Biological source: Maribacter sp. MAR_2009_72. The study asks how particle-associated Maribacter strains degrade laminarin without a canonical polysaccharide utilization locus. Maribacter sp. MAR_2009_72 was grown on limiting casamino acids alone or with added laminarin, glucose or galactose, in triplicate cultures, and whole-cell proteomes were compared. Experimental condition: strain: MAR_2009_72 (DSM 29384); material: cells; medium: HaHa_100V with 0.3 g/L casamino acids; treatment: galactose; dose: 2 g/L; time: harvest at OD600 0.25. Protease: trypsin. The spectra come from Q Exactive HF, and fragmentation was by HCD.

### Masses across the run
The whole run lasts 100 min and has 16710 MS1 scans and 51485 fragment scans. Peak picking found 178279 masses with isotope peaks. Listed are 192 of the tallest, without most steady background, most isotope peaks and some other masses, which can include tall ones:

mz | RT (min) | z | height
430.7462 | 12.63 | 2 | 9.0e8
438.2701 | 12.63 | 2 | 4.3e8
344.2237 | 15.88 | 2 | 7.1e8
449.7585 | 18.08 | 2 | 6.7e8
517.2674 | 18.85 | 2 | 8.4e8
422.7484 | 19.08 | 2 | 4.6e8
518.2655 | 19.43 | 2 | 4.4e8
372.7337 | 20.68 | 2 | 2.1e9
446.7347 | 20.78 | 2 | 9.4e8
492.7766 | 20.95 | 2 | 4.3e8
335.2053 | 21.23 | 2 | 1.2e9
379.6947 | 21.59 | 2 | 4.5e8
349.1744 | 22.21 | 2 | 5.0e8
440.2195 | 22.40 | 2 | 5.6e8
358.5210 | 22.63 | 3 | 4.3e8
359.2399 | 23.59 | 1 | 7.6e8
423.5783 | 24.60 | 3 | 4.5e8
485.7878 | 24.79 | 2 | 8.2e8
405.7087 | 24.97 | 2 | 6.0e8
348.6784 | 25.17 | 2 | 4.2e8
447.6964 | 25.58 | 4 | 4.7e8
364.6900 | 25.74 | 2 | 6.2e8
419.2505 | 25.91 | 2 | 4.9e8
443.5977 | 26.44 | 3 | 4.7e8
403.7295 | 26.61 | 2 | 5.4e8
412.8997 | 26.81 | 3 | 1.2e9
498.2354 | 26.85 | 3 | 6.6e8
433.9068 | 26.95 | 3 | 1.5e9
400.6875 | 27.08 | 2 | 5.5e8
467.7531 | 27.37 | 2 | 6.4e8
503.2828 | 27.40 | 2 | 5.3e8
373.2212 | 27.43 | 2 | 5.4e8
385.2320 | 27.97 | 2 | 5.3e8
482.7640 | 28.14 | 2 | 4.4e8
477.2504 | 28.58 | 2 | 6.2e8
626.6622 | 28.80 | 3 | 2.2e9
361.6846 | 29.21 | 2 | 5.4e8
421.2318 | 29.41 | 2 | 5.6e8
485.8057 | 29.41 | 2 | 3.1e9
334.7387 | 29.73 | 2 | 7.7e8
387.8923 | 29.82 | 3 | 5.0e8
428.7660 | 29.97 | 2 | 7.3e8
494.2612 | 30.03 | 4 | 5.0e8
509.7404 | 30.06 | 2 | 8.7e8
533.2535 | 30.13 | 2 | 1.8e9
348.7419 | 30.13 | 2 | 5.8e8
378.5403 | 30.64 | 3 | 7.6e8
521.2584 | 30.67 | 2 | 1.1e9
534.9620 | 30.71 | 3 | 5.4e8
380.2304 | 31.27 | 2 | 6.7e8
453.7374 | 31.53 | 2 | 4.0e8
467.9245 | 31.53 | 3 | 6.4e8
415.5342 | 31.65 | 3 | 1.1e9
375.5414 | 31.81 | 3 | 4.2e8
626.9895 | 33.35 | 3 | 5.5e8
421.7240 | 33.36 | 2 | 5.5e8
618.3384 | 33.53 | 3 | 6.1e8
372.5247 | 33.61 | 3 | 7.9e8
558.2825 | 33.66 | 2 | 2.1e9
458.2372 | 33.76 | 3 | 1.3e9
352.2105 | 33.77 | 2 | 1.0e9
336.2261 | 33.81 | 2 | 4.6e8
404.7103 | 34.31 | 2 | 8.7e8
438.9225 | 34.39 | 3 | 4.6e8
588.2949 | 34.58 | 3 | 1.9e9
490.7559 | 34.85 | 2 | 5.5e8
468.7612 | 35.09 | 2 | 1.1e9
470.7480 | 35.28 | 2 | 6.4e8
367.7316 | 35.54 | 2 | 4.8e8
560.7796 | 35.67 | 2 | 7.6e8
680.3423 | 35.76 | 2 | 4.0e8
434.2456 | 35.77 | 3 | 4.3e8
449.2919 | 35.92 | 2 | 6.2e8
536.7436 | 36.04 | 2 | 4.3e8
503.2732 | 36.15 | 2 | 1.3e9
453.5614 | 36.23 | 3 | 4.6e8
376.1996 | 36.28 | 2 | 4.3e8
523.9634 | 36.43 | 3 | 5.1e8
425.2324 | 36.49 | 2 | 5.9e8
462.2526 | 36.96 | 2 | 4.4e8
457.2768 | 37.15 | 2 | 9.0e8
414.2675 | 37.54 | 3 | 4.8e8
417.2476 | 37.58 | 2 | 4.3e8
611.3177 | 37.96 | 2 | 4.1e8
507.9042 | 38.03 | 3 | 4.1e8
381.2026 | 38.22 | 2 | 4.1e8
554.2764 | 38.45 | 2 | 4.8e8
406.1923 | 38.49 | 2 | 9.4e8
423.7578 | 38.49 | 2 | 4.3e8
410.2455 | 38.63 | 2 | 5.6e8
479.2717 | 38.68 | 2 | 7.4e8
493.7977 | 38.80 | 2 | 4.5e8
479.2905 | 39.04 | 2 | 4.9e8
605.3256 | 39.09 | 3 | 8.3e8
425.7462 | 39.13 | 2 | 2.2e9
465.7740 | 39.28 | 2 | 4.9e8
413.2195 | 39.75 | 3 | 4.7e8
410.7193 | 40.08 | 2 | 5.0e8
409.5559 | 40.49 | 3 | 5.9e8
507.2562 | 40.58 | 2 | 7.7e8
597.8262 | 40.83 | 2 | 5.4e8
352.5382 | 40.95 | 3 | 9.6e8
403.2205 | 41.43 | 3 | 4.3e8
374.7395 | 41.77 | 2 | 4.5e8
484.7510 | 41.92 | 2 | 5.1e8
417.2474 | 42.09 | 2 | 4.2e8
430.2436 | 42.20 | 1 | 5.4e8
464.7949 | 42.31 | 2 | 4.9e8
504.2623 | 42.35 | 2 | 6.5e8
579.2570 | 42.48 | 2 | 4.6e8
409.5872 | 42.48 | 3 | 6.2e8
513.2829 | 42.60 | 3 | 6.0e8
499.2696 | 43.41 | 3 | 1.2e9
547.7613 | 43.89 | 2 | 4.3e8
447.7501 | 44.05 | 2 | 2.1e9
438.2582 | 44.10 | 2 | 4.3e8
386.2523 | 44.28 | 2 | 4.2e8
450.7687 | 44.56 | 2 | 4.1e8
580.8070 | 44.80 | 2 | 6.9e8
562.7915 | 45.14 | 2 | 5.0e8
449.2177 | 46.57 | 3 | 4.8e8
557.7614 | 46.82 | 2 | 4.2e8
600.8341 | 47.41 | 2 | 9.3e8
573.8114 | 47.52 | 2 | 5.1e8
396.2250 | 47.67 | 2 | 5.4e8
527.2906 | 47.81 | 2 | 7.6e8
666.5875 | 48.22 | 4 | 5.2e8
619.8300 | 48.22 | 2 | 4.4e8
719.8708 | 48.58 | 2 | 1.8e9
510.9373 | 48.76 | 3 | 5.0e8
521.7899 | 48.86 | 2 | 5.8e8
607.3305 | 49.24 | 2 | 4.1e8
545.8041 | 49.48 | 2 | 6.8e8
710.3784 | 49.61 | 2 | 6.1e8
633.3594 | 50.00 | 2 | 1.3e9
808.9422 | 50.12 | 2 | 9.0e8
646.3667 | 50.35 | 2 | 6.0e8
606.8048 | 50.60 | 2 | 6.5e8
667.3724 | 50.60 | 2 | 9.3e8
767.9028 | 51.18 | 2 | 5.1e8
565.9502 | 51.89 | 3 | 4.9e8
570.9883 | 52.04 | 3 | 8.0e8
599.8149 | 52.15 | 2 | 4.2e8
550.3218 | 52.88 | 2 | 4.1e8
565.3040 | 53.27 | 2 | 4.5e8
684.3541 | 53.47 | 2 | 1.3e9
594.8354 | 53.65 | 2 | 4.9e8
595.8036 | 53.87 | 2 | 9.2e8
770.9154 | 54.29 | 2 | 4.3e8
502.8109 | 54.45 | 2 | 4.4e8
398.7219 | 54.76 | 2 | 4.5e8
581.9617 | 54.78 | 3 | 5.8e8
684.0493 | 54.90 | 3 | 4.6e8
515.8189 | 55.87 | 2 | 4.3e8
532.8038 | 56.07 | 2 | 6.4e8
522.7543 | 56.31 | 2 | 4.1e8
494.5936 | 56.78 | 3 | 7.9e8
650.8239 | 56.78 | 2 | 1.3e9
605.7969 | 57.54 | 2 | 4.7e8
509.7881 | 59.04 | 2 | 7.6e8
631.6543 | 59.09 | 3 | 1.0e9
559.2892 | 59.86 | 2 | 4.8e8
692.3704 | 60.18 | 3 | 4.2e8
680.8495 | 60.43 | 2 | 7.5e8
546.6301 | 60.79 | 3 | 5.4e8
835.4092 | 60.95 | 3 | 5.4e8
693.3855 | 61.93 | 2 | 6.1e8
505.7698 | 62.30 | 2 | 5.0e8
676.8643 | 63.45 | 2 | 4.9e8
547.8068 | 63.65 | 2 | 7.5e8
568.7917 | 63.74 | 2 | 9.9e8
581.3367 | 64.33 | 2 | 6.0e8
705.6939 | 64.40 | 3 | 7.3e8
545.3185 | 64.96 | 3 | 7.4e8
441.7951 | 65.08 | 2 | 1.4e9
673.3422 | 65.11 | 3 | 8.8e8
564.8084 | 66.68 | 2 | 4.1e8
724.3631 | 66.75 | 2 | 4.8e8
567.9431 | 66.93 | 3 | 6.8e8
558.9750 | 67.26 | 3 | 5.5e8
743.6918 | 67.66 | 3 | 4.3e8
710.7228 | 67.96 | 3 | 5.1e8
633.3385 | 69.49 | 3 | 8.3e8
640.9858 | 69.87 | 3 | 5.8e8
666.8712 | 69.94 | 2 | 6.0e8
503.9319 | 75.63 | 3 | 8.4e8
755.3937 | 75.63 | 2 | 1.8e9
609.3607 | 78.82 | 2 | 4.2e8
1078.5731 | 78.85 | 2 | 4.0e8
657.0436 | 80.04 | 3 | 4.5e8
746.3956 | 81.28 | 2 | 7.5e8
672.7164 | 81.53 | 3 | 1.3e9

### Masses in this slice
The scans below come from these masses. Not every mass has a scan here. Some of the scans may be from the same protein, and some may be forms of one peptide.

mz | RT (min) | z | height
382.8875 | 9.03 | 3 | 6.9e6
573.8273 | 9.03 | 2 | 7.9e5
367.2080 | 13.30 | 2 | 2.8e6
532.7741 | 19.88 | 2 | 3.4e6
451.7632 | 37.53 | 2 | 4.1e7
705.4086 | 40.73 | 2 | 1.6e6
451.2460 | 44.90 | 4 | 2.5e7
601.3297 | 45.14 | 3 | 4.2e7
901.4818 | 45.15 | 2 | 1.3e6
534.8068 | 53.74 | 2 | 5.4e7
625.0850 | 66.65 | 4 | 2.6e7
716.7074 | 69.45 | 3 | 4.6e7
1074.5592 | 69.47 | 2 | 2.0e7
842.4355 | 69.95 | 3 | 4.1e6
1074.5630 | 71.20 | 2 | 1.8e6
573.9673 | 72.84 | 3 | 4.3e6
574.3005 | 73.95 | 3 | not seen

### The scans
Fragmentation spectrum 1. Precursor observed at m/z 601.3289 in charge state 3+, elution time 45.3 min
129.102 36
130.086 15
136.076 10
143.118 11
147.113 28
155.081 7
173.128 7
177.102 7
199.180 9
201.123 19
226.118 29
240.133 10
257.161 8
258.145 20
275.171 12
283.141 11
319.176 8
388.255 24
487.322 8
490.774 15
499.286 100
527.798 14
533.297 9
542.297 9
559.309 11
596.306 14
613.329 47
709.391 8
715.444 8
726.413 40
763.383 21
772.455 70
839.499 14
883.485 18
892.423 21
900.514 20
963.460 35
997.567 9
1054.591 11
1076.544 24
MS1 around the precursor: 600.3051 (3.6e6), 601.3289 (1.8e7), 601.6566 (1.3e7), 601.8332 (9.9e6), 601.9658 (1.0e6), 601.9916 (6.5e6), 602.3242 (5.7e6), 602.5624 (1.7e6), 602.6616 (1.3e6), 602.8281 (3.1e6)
Annotated peaks: 147.113 = y(1) | 533.297 = y(4) | 763.383 = y(6) | 892.423 = y(7) | 963.460 = y(8) | 1076.544 = y(9) | 542.297 = b(5) | 613.329 = b(6) | 726.413 = b(7) | 839.499 = b(8) | 129.102 = y(1)-H2O | 130.086 = y(1)-NH3 | 258.145 = y(2)-H2O | 596.306 = b(6)-NH3 | 709.391 = b(7)-NH3
Leading candidate: KGELNAILAETEKEEK
Conf.: fairly confident
Could also be: none close
From: C4-type zinc ribbon domain-containing protein (SAMN05192540_0260, A0A1H4JD44, Maribacter dokdonensis)

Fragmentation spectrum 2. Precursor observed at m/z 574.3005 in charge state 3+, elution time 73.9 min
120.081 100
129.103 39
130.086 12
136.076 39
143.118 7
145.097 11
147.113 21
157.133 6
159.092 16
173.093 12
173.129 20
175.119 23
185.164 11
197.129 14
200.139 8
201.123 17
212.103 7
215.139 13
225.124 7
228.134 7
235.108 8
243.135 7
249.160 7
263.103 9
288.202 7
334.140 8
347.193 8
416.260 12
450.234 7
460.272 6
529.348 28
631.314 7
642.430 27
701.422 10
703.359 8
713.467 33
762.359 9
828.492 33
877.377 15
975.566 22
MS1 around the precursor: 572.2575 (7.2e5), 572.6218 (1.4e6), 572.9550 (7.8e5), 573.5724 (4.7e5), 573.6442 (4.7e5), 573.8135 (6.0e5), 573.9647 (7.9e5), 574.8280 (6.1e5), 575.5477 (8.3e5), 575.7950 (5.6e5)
Annotated peaks: 147.113 = y(1) | 347.193 = y(3) | 701.422 = y(6) | 243.135 = b(2) | 129.103 = y(1)-H2O | 130.086 = y(1)-NH3 | 225.124 = b(2)-H2O | 215.139 = a(2) | 120.081 = Imm-F
Leading candidate: ELEFQELEIQLAEK isolated at M+2
Conf.: fairly confident
Could also be: none close
From: C4-type zinc ribbon domain-containing protein (SAMN05192540_0260, A0A1H4JD44, Maribacter dokdonensis)

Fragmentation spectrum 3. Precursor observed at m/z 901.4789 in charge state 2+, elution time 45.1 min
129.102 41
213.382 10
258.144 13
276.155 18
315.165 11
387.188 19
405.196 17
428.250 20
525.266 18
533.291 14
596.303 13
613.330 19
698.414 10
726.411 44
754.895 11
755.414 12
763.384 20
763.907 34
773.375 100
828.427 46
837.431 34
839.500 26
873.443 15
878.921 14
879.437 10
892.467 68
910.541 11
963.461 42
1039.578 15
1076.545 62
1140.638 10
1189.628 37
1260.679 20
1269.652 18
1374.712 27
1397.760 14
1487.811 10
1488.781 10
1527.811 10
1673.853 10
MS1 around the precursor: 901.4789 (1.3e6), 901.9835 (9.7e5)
The same neutral mass as scan 1, in a different charge state and at about the same time. Shared peaks include that scan's b(6), b(7), b(8), y(4), y(6), y(8) and y(9).
Annotated peaks: 276.155 = y(2) | 405.196 = y(3) | 533.291 = y(4) | 763.384 = y(6) | 963.461 = y(8) | 1076.545 = y(9) | 1189.628 = y(10) | 1260.679 = y(11) | 1374.712 = y(12) | 1487.811 = y(13) | 1673.853 = y(15) | 837.431 = y(15) 2+ | 315.165 = b(3) | 428.250 = b(4) | 613.330 = b(6) | 726.411 = b(7) | 839.500 = b(8) | 910.541 = b(9) | 1039.578 = b(10) | 1140.638 = b(11) | 1269.652 = b(12) | 1397.760 = b(13) | 763.907 = b(14) 2+ | 828.427 = b(15) 2+ | 129.102 = y(1)-H2O | 258.144 = y(2)-H2O | 387.188 = y(3)-H2O | 525.266 = b(5)-NH3 | 596.303 = b(6)-NH3 | 754.895 = b(14)-H2O 2+ | 698.414 = a(7) | 892.467 = precursor-H2O 2+
Leading candidate: KGELNAILAETEKEEK
Conf.: confident
Could also be: none close
From: C4-type zinc ribbon domain-containing protein (SAMN05192540_0260, A0A1H4JD44, Maribacter dokdonensis)

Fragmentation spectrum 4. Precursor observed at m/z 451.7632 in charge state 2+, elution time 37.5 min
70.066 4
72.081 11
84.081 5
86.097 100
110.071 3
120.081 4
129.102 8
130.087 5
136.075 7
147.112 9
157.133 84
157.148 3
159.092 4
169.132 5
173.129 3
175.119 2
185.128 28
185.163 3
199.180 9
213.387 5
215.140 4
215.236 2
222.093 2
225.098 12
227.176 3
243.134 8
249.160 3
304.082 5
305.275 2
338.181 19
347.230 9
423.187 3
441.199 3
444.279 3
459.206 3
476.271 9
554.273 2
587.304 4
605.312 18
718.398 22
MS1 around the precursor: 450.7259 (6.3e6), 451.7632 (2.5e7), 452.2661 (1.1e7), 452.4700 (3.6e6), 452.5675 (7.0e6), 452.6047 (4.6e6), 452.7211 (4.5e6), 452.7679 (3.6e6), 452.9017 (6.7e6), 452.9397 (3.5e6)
Annotated peaks: 147.112 = y(1) | 347.230 = y(3) | 476.271 = y(4) | 605.312 = y(5) | 718.398 = y(6) | 185.128 = b(2) | 129.102 = y(1)-H2O | 130.087 = y(1)-NH3 | 587.304 = y(5)-H2O | 157.133 = a(2) | 199.180 = LL-CO internal | 215.140 = LE-CO internal | 227.176 = LL internal | 243.134 = LE internal | 459.206 = LEES internal | 84.081 = Imm-K-NH3 | 86.097 = Imm-L/I
Leading candidate: ALLEESIK
Conf.: fairly confident
Could also be: none close
From: C4-type zinc ribbon domain-containing protein (SAMN05192540_0260, A0A1H4JD44, Maribacter dokdonensis)

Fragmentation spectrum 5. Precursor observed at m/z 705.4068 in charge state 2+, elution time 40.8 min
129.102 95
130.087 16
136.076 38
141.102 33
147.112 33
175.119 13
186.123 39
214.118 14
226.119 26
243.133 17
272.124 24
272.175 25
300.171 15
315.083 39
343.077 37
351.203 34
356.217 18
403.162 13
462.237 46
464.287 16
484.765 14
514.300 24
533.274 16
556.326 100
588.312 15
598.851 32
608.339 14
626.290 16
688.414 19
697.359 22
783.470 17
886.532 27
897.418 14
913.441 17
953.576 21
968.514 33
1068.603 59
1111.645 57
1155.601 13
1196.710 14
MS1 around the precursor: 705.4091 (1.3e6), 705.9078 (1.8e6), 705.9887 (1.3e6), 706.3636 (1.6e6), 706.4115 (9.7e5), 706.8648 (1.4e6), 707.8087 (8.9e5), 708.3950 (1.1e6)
Annotated peaks: 175.119 = y(1) | 514.300 = y(4) | 783.470 = y(7) | 953.576 = y(9) | 1068.603 = y(10) | 1196.710 = y(11) | 598.851 = y(11) 2+ | 214.118 = b(2) | 186.123 = a(2)
Leading candidate: NVKN[Deamidated]GLAVVPIER
Conf.: confident
Could also be: none close
From: C4-type zinc ribbon domain-containing protein (SAMN05192540_0260, A0A1H4JD44, Maribacter dokdonensis)

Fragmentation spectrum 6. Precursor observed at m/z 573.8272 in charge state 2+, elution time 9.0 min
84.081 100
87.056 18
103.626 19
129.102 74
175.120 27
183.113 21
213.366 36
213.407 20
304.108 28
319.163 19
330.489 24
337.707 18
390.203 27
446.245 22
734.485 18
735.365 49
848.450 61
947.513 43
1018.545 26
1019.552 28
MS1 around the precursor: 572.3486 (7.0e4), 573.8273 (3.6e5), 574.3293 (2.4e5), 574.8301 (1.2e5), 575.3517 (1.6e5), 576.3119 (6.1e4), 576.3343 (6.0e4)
Annotated peaks: 175.120 = y(1) | 735.365 = y(6) | 848.450 = y(7) | 947.513 = y(8) | 1018.545 = y(9) | 183.113 = b(2)-NH3 | 84.081 = Imm-K-NH3 | 1019.552 = y(9) iso1
Leading candidate: KAVISDTKER
Conf.: confident
Could also be: none close
From: C4-type zinc ribbon domain-containing protein (SAMN05192540_0260, A0A1H4JD44, Maribacter dokdonensis)

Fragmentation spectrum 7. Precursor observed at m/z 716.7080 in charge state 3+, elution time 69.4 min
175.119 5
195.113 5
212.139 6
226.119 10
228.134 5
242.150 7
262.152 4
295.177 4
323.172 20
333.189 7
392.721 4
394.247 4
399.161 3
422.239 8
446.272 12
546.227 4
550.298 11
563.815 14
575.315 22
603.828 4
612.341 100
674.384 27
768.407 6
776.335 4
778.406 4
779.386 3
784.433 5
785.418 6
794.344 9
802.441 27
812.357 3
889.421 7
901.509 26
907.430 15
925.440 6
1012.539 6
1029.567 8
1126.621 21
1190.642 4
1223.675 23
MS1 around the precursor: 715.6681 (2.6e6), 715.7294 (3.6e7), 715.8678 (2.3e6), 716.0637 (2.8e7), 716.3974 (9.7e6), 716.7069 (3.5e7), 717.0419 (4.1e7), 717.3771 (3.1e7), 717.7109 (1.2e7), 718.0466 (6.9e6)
Annotated peaks: 175.119 = y(1) | 262.152 = y(2) | 333.189 = y(3) | 446.272 = y(4) | 575.315 = y(5) | 674.384 = y(6) | 802.441 = y(7) | 901.509 = y(8) | 1029.567 = y(9) | 1126.621 = y(10) | 563.815 = y(10) 2+ | 1223.675 = y(11) | 612.341 = y(11) 2+ | 812.357 = b(9) | 925.440 = b(10) | 784.433 = y(7)-H2O | 785.418 = y(7)-NH3 | 392.721 = y(7)-H2O 2+ | 1012.539 = y(9)-NH3 | 603.828 = y(11)-NH3 2+ | 399.161 = b(6)-H2O | 546.227 = b(7)-H2O | 794.344 = b(9)-H2O | 907.430 = b(10)-H2O | 195.113 = PP internal | 226.119 = PQ internal | 228.134 = QV internal | 323.172 = PPQ internal | 422.239 = PPQV internal | 550.298 = PPQVQ internal
Leading candidate: GASGGSFFTIPPQVQVEIASR
Conf.: confident
Could also be: none close
From: C4-type zinc ribbon domain-containing protein (SAMN05192540_0260, A0A1H4JD44, Maribacter dokdonensis)

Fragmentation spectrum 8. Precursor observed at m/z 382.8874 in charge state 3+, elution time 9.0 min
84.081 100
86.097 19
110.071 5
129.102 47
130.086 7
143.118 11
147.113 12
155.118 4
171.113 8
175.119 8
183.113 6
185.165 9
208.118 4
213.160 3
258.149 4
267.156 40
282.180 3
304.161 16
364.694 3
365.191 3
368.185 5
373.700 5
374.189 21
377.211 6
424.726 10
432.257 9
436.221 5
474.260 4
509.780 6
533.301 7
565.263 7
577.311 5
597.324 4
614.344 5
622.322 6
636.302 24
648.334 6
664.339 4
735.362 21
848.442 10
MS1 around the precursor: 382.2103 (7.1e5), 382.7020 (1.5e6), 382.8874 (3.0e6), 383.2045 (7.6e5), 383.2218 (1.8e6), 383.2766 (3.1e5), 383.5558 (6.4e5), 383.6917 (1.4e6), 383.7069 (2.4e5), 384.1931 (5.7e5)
Same neutral mass as scan 6, in a different charge state and at about the same time. Shared peaks include scan 6's y(1), y(6) and y(7).
Annotated peaks: 175.119 = y(1) | 304.161 = y(2) | 432.257 = y(3) | 533.301 = y(4) | 267.156 = y(4) 2+ | 648.334 = y(5) | 735.362 = y(6) | 368.185 = y(6) 2+ | 848.442 = y(7) | 424.726 = y(7) 2+ | 474.260 = y(8) 2+ | 509.780 = y(9) 2+ | 614.344 = b(6) | 208.118 = y(3)-NH3 2+ | 258.149 = y(4)-H2O 2+ | 183.113 = b(2)-NH3 | 282.180 = b(3)-NH3 | 597.324 = b(6)-NH3 | 377.211 = precursor-NH3 3+ | 84.081 = Imm-K-NH3 | 86.097 = Imm-L/I
Leading candidate: KAVISDTKER
Conf.: confident
Could also be: none close
From: C4-type zinc ribbon domain-containing protein (SAMN05192540_0260, A0A1H4JD44, Maribacter dokdonensis)

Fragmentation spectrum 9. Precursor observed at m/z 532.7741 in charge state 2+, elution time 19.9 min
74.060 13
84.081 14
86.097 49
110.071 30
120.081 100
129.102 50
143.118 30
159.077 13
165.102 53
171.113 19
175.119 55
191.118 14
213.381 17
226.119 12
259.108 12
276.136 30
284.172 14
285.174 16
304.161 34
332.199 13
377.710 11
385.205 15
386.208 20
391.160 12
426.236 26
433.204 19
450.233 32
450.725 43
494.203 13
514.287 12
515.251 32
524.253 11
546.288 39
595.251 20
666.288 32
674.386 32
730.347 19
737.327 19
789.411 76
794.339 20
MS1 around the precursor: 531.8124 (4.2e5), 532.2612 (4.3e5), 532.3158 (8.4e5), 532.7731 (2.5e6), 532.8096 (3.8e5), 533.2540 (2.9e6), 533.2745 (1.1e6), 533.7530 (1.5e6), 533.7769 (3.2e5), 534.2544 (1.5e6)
Annotated peaks: 175.119 = y(1) | 304.161 = y(2) | 433.204 = y(3) | 546.288 = y(4) | 674.386 = y(5) | 789.411 = y(6) | 276.136 = b(2) | 391.160 = b(3) | 386.208 = y(6)-H2O 2+ | 450.233 = y(7)-H2O 2+ | 450.725 = y(7)-NH3 2+ | 259.108 = b(2)-NH3 | 84.081 = Imm-K-NH3 | 86.097 = Imm-L/I | 120.081 = Imm-F
Leading candidate: FQDKIEER
Conf.: confident
Could also be: none close
From: C4-type zinc ribbon domain-containing protein (SAMN05192540_0260, A0A1H4JD44, Maribacter dokdonensis)

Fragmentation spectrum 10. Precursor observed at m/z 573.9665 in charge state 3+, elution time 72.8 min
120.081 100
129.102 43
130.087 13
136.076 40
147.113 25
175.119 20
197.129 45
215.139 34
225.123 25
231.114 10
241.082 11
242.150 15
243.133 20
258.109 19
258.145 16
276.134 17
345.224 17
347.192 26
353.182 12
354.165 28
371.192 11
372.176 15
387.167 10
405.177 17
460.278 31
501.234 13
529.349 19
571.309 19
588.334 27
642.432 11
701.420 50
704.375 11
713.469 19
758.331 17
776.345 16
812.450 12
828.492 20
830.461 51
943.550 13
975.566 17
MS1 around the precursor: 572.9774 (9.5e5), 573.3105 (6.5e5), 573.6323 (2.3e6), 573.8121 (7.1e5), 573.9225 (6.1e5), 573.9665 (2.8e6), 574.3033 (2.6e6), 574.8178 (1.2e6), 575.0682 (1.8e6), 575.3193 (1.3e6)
Annotated peaks: 147.113 = y(1) | 347.192 = y(3) | 460.278 = y(4) | 588.334 = y(5) | 701.420 = y(6) | 830.461 = y(7) | 943.550 = y(8) | 243.133 = b(2) | 372.176 = b(3) | 776.345 = b(6) | 129.102 = y(1)-H2O | 130.087 = y(1)-NH3 | 258.145 = y(2)-H2O | 571.309 = y(5)-NH3 | 812.450 = y(7)-H2O | 225.123 = b(2)-H2O | 354.165 = b(3)-H2O | 501.234 = b(4)-H2O | 758.331 = b(6)-H2O | 215.139 = a(2) | 242.150 = IQ internal | 258.109 = QE internal | 276.134 = FQ internal | 353.182 = QEL-H2O internal | 371.192 = QEL internal | 387.167 = EFQ-H2O internal | 405.177 = EFQ internal | 120.081 = Imm-F
Leading candidate: ELEFQELEIQLAEK isolated at M+1
Conf.: confident
Could also be: none close
From: C4-type zinc ribbon domain-containing protein (SAMN05192540_0260, A0A1H4JD44, Maribacter dokdonensis)

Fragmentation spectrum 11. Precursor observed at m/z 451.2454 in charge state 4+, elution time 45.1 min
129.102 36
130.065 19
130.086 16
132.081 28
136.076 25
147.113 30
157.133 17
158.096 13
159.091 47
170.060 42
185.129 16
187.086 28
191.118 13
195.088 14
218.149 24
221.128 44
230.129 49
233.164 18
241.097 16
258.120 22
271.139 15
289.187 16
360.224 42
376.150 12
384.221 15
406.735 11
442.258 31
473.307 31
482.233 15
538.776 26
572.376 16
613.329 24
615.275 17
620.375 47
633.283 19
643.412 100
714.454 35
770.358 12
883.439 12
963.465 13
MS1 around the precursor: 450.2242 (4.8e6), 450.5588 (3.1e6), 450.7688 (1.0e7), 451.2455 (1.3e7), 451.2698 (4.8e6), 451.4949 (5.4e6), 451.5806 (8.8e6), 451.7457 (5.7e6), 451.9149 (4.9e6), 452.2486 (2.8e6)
The same neutral mass as scan 1, at another charge and at about the same time. Recurring here: scan 1's b(6), y(1) and y(8).
Annotated peaks: 147.113 = y(1) | 963.465 = y(8) | 482.233 = y(8) 2+ | 538.776 = y(9) 2+ | 613.329 = b(6) | 129.102 = y(1)-H2O | 130.086 = y(1)-NH3
Leading candidate: KGELNAILAETEKEEK
Conf.: fairly confident
Could also be: none close
From: C4-type zinc ribbon domain-containing protein (SAMN05192540_0260, A0A1H4JD44, Maribacter dokdonensis)

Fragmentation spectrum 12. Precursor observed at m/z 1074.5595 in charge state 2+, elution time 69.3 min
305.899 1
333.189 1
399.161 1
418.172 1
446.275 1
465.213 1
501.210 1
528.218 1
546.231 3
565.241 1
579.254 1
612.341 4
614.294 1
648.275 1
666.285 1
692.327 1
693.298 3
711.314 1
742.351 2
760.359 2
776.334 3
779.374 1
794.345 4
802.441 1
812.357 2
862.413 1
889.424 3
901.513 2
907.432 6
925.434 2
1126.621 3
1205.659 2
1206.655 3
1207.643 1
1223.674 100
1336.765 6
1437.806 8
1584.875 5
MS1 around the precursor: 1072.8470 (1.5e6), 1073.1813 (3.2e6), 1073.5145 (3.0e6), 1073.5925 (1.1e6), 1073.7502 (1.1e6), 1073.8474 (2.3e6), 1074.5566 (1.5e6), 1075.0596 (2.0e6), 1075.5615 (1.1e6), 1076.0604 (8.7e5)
Same neutral mass as scan 7, at another charge and at about the same time. Shared peaks include scan 7's b(10), y(3), y(4), y(7), y(8), y(10), y(11) and y(11) 2+.
Annotated peaks: 333.189 = y(3) | 446.275 = y(4) | 802.441 = y(7) | 901.513 = y(8) | 1126.621 = y(10) | 1223.674 = y(11) | 612.341 = y(11) 2+ | 1336.765 = y(12) | 1437.806 = y(13) | 1584.875 = y(14) | 711.314 = b(8) | 812.357 = b(9) | 925.434 = b(10) | 1205.659 = y(11)-H2O | 1206.655 = y(11)-NH3 | 399.161 = b(6)-H2O | 546.231 = b(7)-H2O | 693.298 = b(8)-H2O | 794.345 = b(9)-H2O | 907.432 = b(10)-H2O
Leading candidate: GASGGSFFTIPPQVQVEIASR
Conf.: fairly confident
Could also be: none close
From: C4-type zinc ribbon domain-containing protein (SAMN05192540_0260, A0A1H4JD44, Maribacter dokdonensis)

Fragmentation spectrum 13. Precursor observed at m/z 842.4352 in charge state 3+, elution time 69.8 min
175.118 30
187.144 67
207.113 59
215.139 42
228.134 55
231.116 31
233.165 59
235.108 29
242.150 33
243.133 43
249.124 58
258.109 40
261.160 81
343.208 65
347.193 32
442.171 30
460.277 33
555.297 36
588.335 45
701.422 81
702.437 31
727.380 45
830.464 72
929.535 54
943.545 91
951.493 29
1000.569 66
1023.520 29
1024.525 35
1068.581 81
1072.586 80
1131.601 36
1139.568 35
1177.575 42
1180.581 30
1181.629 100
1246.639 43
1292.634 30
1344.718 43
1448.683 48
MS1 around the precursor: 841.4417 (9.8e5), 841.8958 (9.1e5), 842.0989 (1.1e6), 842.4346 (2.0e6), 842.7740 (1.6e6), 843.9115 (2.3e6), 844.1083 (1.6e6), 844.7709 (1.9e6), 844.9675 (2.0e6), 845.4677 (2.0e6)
Annotated peaks: 347.193 = y(3) | 460.277 = y(4) | 588.335 = y(5) | 701.422 = y(6) | 830.464 = y(7) | 943.545 = y(8) | 1072.586 = y(9) | 1177.575 = b(10) | 1180.581 = b(20)-H2O 2+ | 249.124 = a(2)
Leading candidate: EFNSISKELEFQELEIQLAEK isolated at M+1
Conf.: fairly confident
Could also be: none close
From: C4-type zinc ribbon domain-containing protein (SAMN05192540_0260, A0A1H4JD44, Maribacter dokdonensis)

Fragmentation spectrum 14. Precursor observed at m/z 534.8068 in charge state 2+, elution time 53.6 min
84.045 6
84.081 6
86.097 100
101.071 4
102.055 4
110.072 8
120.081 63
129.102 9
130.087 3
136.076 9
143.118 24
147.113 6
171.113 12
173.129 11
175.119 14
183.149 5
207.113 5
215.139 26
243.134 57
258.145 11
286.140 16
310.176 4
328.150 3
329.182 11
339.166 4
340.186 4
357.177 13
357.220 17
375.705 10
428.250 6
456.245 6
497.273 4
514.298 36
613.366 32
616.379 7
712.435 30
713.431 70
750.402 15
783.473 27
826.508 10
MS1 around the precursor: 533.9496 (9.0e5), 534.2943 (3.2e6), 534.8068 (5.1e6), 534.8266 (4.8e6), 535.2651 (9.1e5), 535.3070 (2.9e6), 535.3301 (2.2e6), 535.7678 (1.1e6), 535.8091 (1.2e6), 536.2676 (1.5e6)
Against scan 5, the neutral mass is about 341.20 Da lighter. The peaks in common include that scan's y(1), y(4) and y(7).
Annotated peaks: 175.119 = y(1) | 514.298 = y(4) | 613.366 = y(5) | 712.435 = y(6) | 783.473 = y(7) | 286.140 = b(3) | 357.177 = b(4) | 456.245 = b(5) | 497.273 = y(4)-NH3 | 339.166 = b(4)-H2O | 258.145 = a(3) | 329.182 = a(4) | 428.250 = a(5) | 143.118 = GL-CO internal | 171.113 = GL internal | 215.139 = IE-CO internal | 243.134 = IE internal | 340.186 = PIE internal | 84.045 = Imm-E-H2O | 86.097 = Imm-L/I | 102.055 = Imm-E
Leading candidate: N[Deamidated]GLAVVPIER
Conf.: confident
Could also be: none close
From: C4-type zinc ribbon domain-containing protein (SAMN05192540_0260, A0A1H4JD44, Maribacter dokdonensis)

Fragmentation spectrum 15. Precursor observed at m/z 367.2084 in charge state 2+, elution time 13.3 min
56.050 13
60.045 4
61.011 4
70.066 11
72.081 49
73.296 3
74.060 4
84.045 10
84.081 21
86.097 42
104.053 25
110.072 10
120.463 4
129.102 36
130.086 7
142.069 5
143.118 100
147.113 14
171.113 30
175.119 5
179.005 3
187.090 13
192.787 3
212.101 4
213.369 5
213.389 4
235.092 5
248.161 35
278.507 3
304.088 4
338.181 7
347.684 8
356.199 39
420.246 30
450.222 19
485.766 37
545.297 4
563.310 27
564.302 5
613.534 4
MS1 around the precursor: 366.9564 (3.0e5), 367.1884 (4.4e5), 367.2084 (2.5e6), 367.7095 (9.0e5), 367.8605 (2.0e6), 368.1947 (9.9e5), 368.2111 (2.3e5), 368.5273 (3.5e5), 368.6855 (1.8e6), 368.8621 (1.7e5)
Annotated peaks: 147.113 = y(1) | 248.161 = y(2) | 450.222 = y(4) | 563.310 = y(5) | 171.113 = b(2) | 129.102 = y(1)-H2O | 130.086 = y(1)-NH3 | 545.297 = y(5)-H2O | 143.118 = a(2) | 60.045 = Imm-S | 72.081 = Imm-V | 74.060 = Imm-T | 84.081 = Imm-K-NH3 | 86.097 = Imm-L/I
Leading candidate: AVISDTK
Conf.: tentative
Could also be: none close
From: C4-type zinc ribbon domain-containing protein (SAMN05192540_0260, A0A1H4JD44, Maribacter dokdonensis), if the peptide is right

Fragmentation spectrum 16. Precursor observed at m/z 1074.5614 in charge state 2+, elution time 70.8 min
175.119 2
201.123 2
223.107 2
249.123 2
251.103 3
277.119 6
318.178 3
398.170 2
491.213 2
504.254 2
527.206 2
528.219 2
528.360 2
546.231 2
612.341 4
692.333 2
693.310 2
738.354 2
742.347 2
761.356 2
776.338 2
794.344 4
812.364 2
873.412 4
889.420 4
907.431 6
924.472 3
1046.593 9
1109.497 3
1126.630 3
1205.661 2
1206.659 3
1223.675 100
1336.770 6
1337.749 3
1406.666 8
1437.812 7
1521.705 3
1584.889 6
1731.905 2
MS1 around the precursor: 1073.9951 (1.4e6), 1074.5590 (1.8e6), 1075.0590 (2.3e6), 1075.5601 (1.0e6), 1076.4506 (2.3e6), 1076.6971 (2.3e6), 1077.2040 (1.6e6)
Same precursor as scan 12. Shared peaks include that scan's b(9), y(10), y(11), y(11) 2+, y(12), y(13) and y(14).
Annotated peaks: 175.119 = y(1) | 1126.630 = y(10) | 1223.675 = y(11) | 612.341 = y(11) 2+ | 1336.770 = y(12) | 1437.812 = y(13) | 1584.889 = y(14) | 812.364 = b(9) | 1205.661 = y(11)-H2O | 1206.659 = y(11)-NH3 | 546.231 = b(7)-H2O | 693.310 = b(8)-H2O | 794.344 = b(9)-H2O | 907.431 = b(10)-H2O | 249.123 = FT internal
Leading candidate: GASGGSFFTIPPQVQVEIASR
Conf.: fairly confident
Could also be: none close
From: C4-type zinc ribbon domain-containing protein (SAMN05192540_0260, A0A1H4JD44, Maribacter dokdonensis)

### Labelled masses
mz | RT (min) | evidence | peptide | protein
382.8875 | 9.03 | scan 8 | KAVISDTKER | C4-type zinc ribbon domain-containing protein (A0A1H4JD44)
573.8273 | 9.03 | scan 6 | KAVISDTKER | C4-type zinc ribbon domain-containing protein (A0A1H4JD44)
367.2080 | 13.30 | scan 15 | AVISDTK (uncertain) | C4-type zinc ribbon domain-containing protein (A0A1H4JD44), if the peptide is right
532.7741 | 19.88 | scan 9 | FQDKIEER | C4-type zinc ribbon domain-containing protein (A0A1H4JD44)
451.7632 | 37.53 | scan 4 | ALLEESIK | C4-type zinc ribbon domain-containing protein (A0A1H4JD44)
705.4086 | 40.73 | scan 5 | NVKN[Deamidated]GLAVVPIER | C4-type zinc ribbon domain-containing protein (A0A1H4JD44)
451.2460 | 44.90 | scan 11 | KGELNAILAETEKEEK | C4-type zinc ribbon domain-containing protein (A0A1H4JD44)
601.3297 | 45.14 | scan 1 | KGELNAILAETEKEEK | C4-type zinc ribbon domain-containing protein (A0A1H4JD44)
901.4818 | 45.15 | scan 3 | KGELNAILAETEKEEK | C4-type zinc ribbon domain-containing protein (A0A1H4JD44)
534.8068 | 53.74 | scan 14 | N[Deamidated]GLAVVPIER | C4-type zinc ribbon domain-containing protein (A0A1H4JD44)
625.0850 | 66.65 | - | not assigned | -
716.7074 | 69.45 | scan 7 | GASGGSFFTIPPQVQVEIASR | C4-type zinc ribbon domain-containing protein (A0A1H4JD44)
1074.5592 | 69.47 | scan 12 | GASGGSFFTIPPQVQVEIASR | C4-type zinc ribbon domain-containing protein (A0A1H4JD44)
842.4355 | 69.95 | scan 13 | EFNSISKELEFQELEIQLAEK isolated at M+1 | C4-type zinc ribbon domain-containing protein (A0A1H4JD44)
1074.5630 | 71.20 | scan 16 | GASGGSFFTIPPQVQVEIASR | C4-type zinc ribbon domain-containing protein (A0A1H4JD44)
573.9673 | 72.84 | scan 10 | ELEFQELEIQLAEK isolated at M+1 | C4-type zinc ribbon domain-containing protein (A0A1H4JD44)
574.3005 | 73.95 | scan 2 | ELEFQELEIQLAEK isolated at M+2 | C4-type zinc ribbon domain-containing protein (A0A1H4JD44)

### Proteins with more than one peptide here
- Scans 1, 2, 3, 4, 5, 6, 7, 8, 9, 10, 11, 12, 13, 14 and 16: 9 peptides of C4-type zinc ribbon domain-containing protein (SAMN05192540_0260, A0A1H4JD44, Maribacter dokdonensis). These scans cover residues 97-117, 130-139, 151-182 and 193-226 of its 259 residues. Scan 15 may belong here too.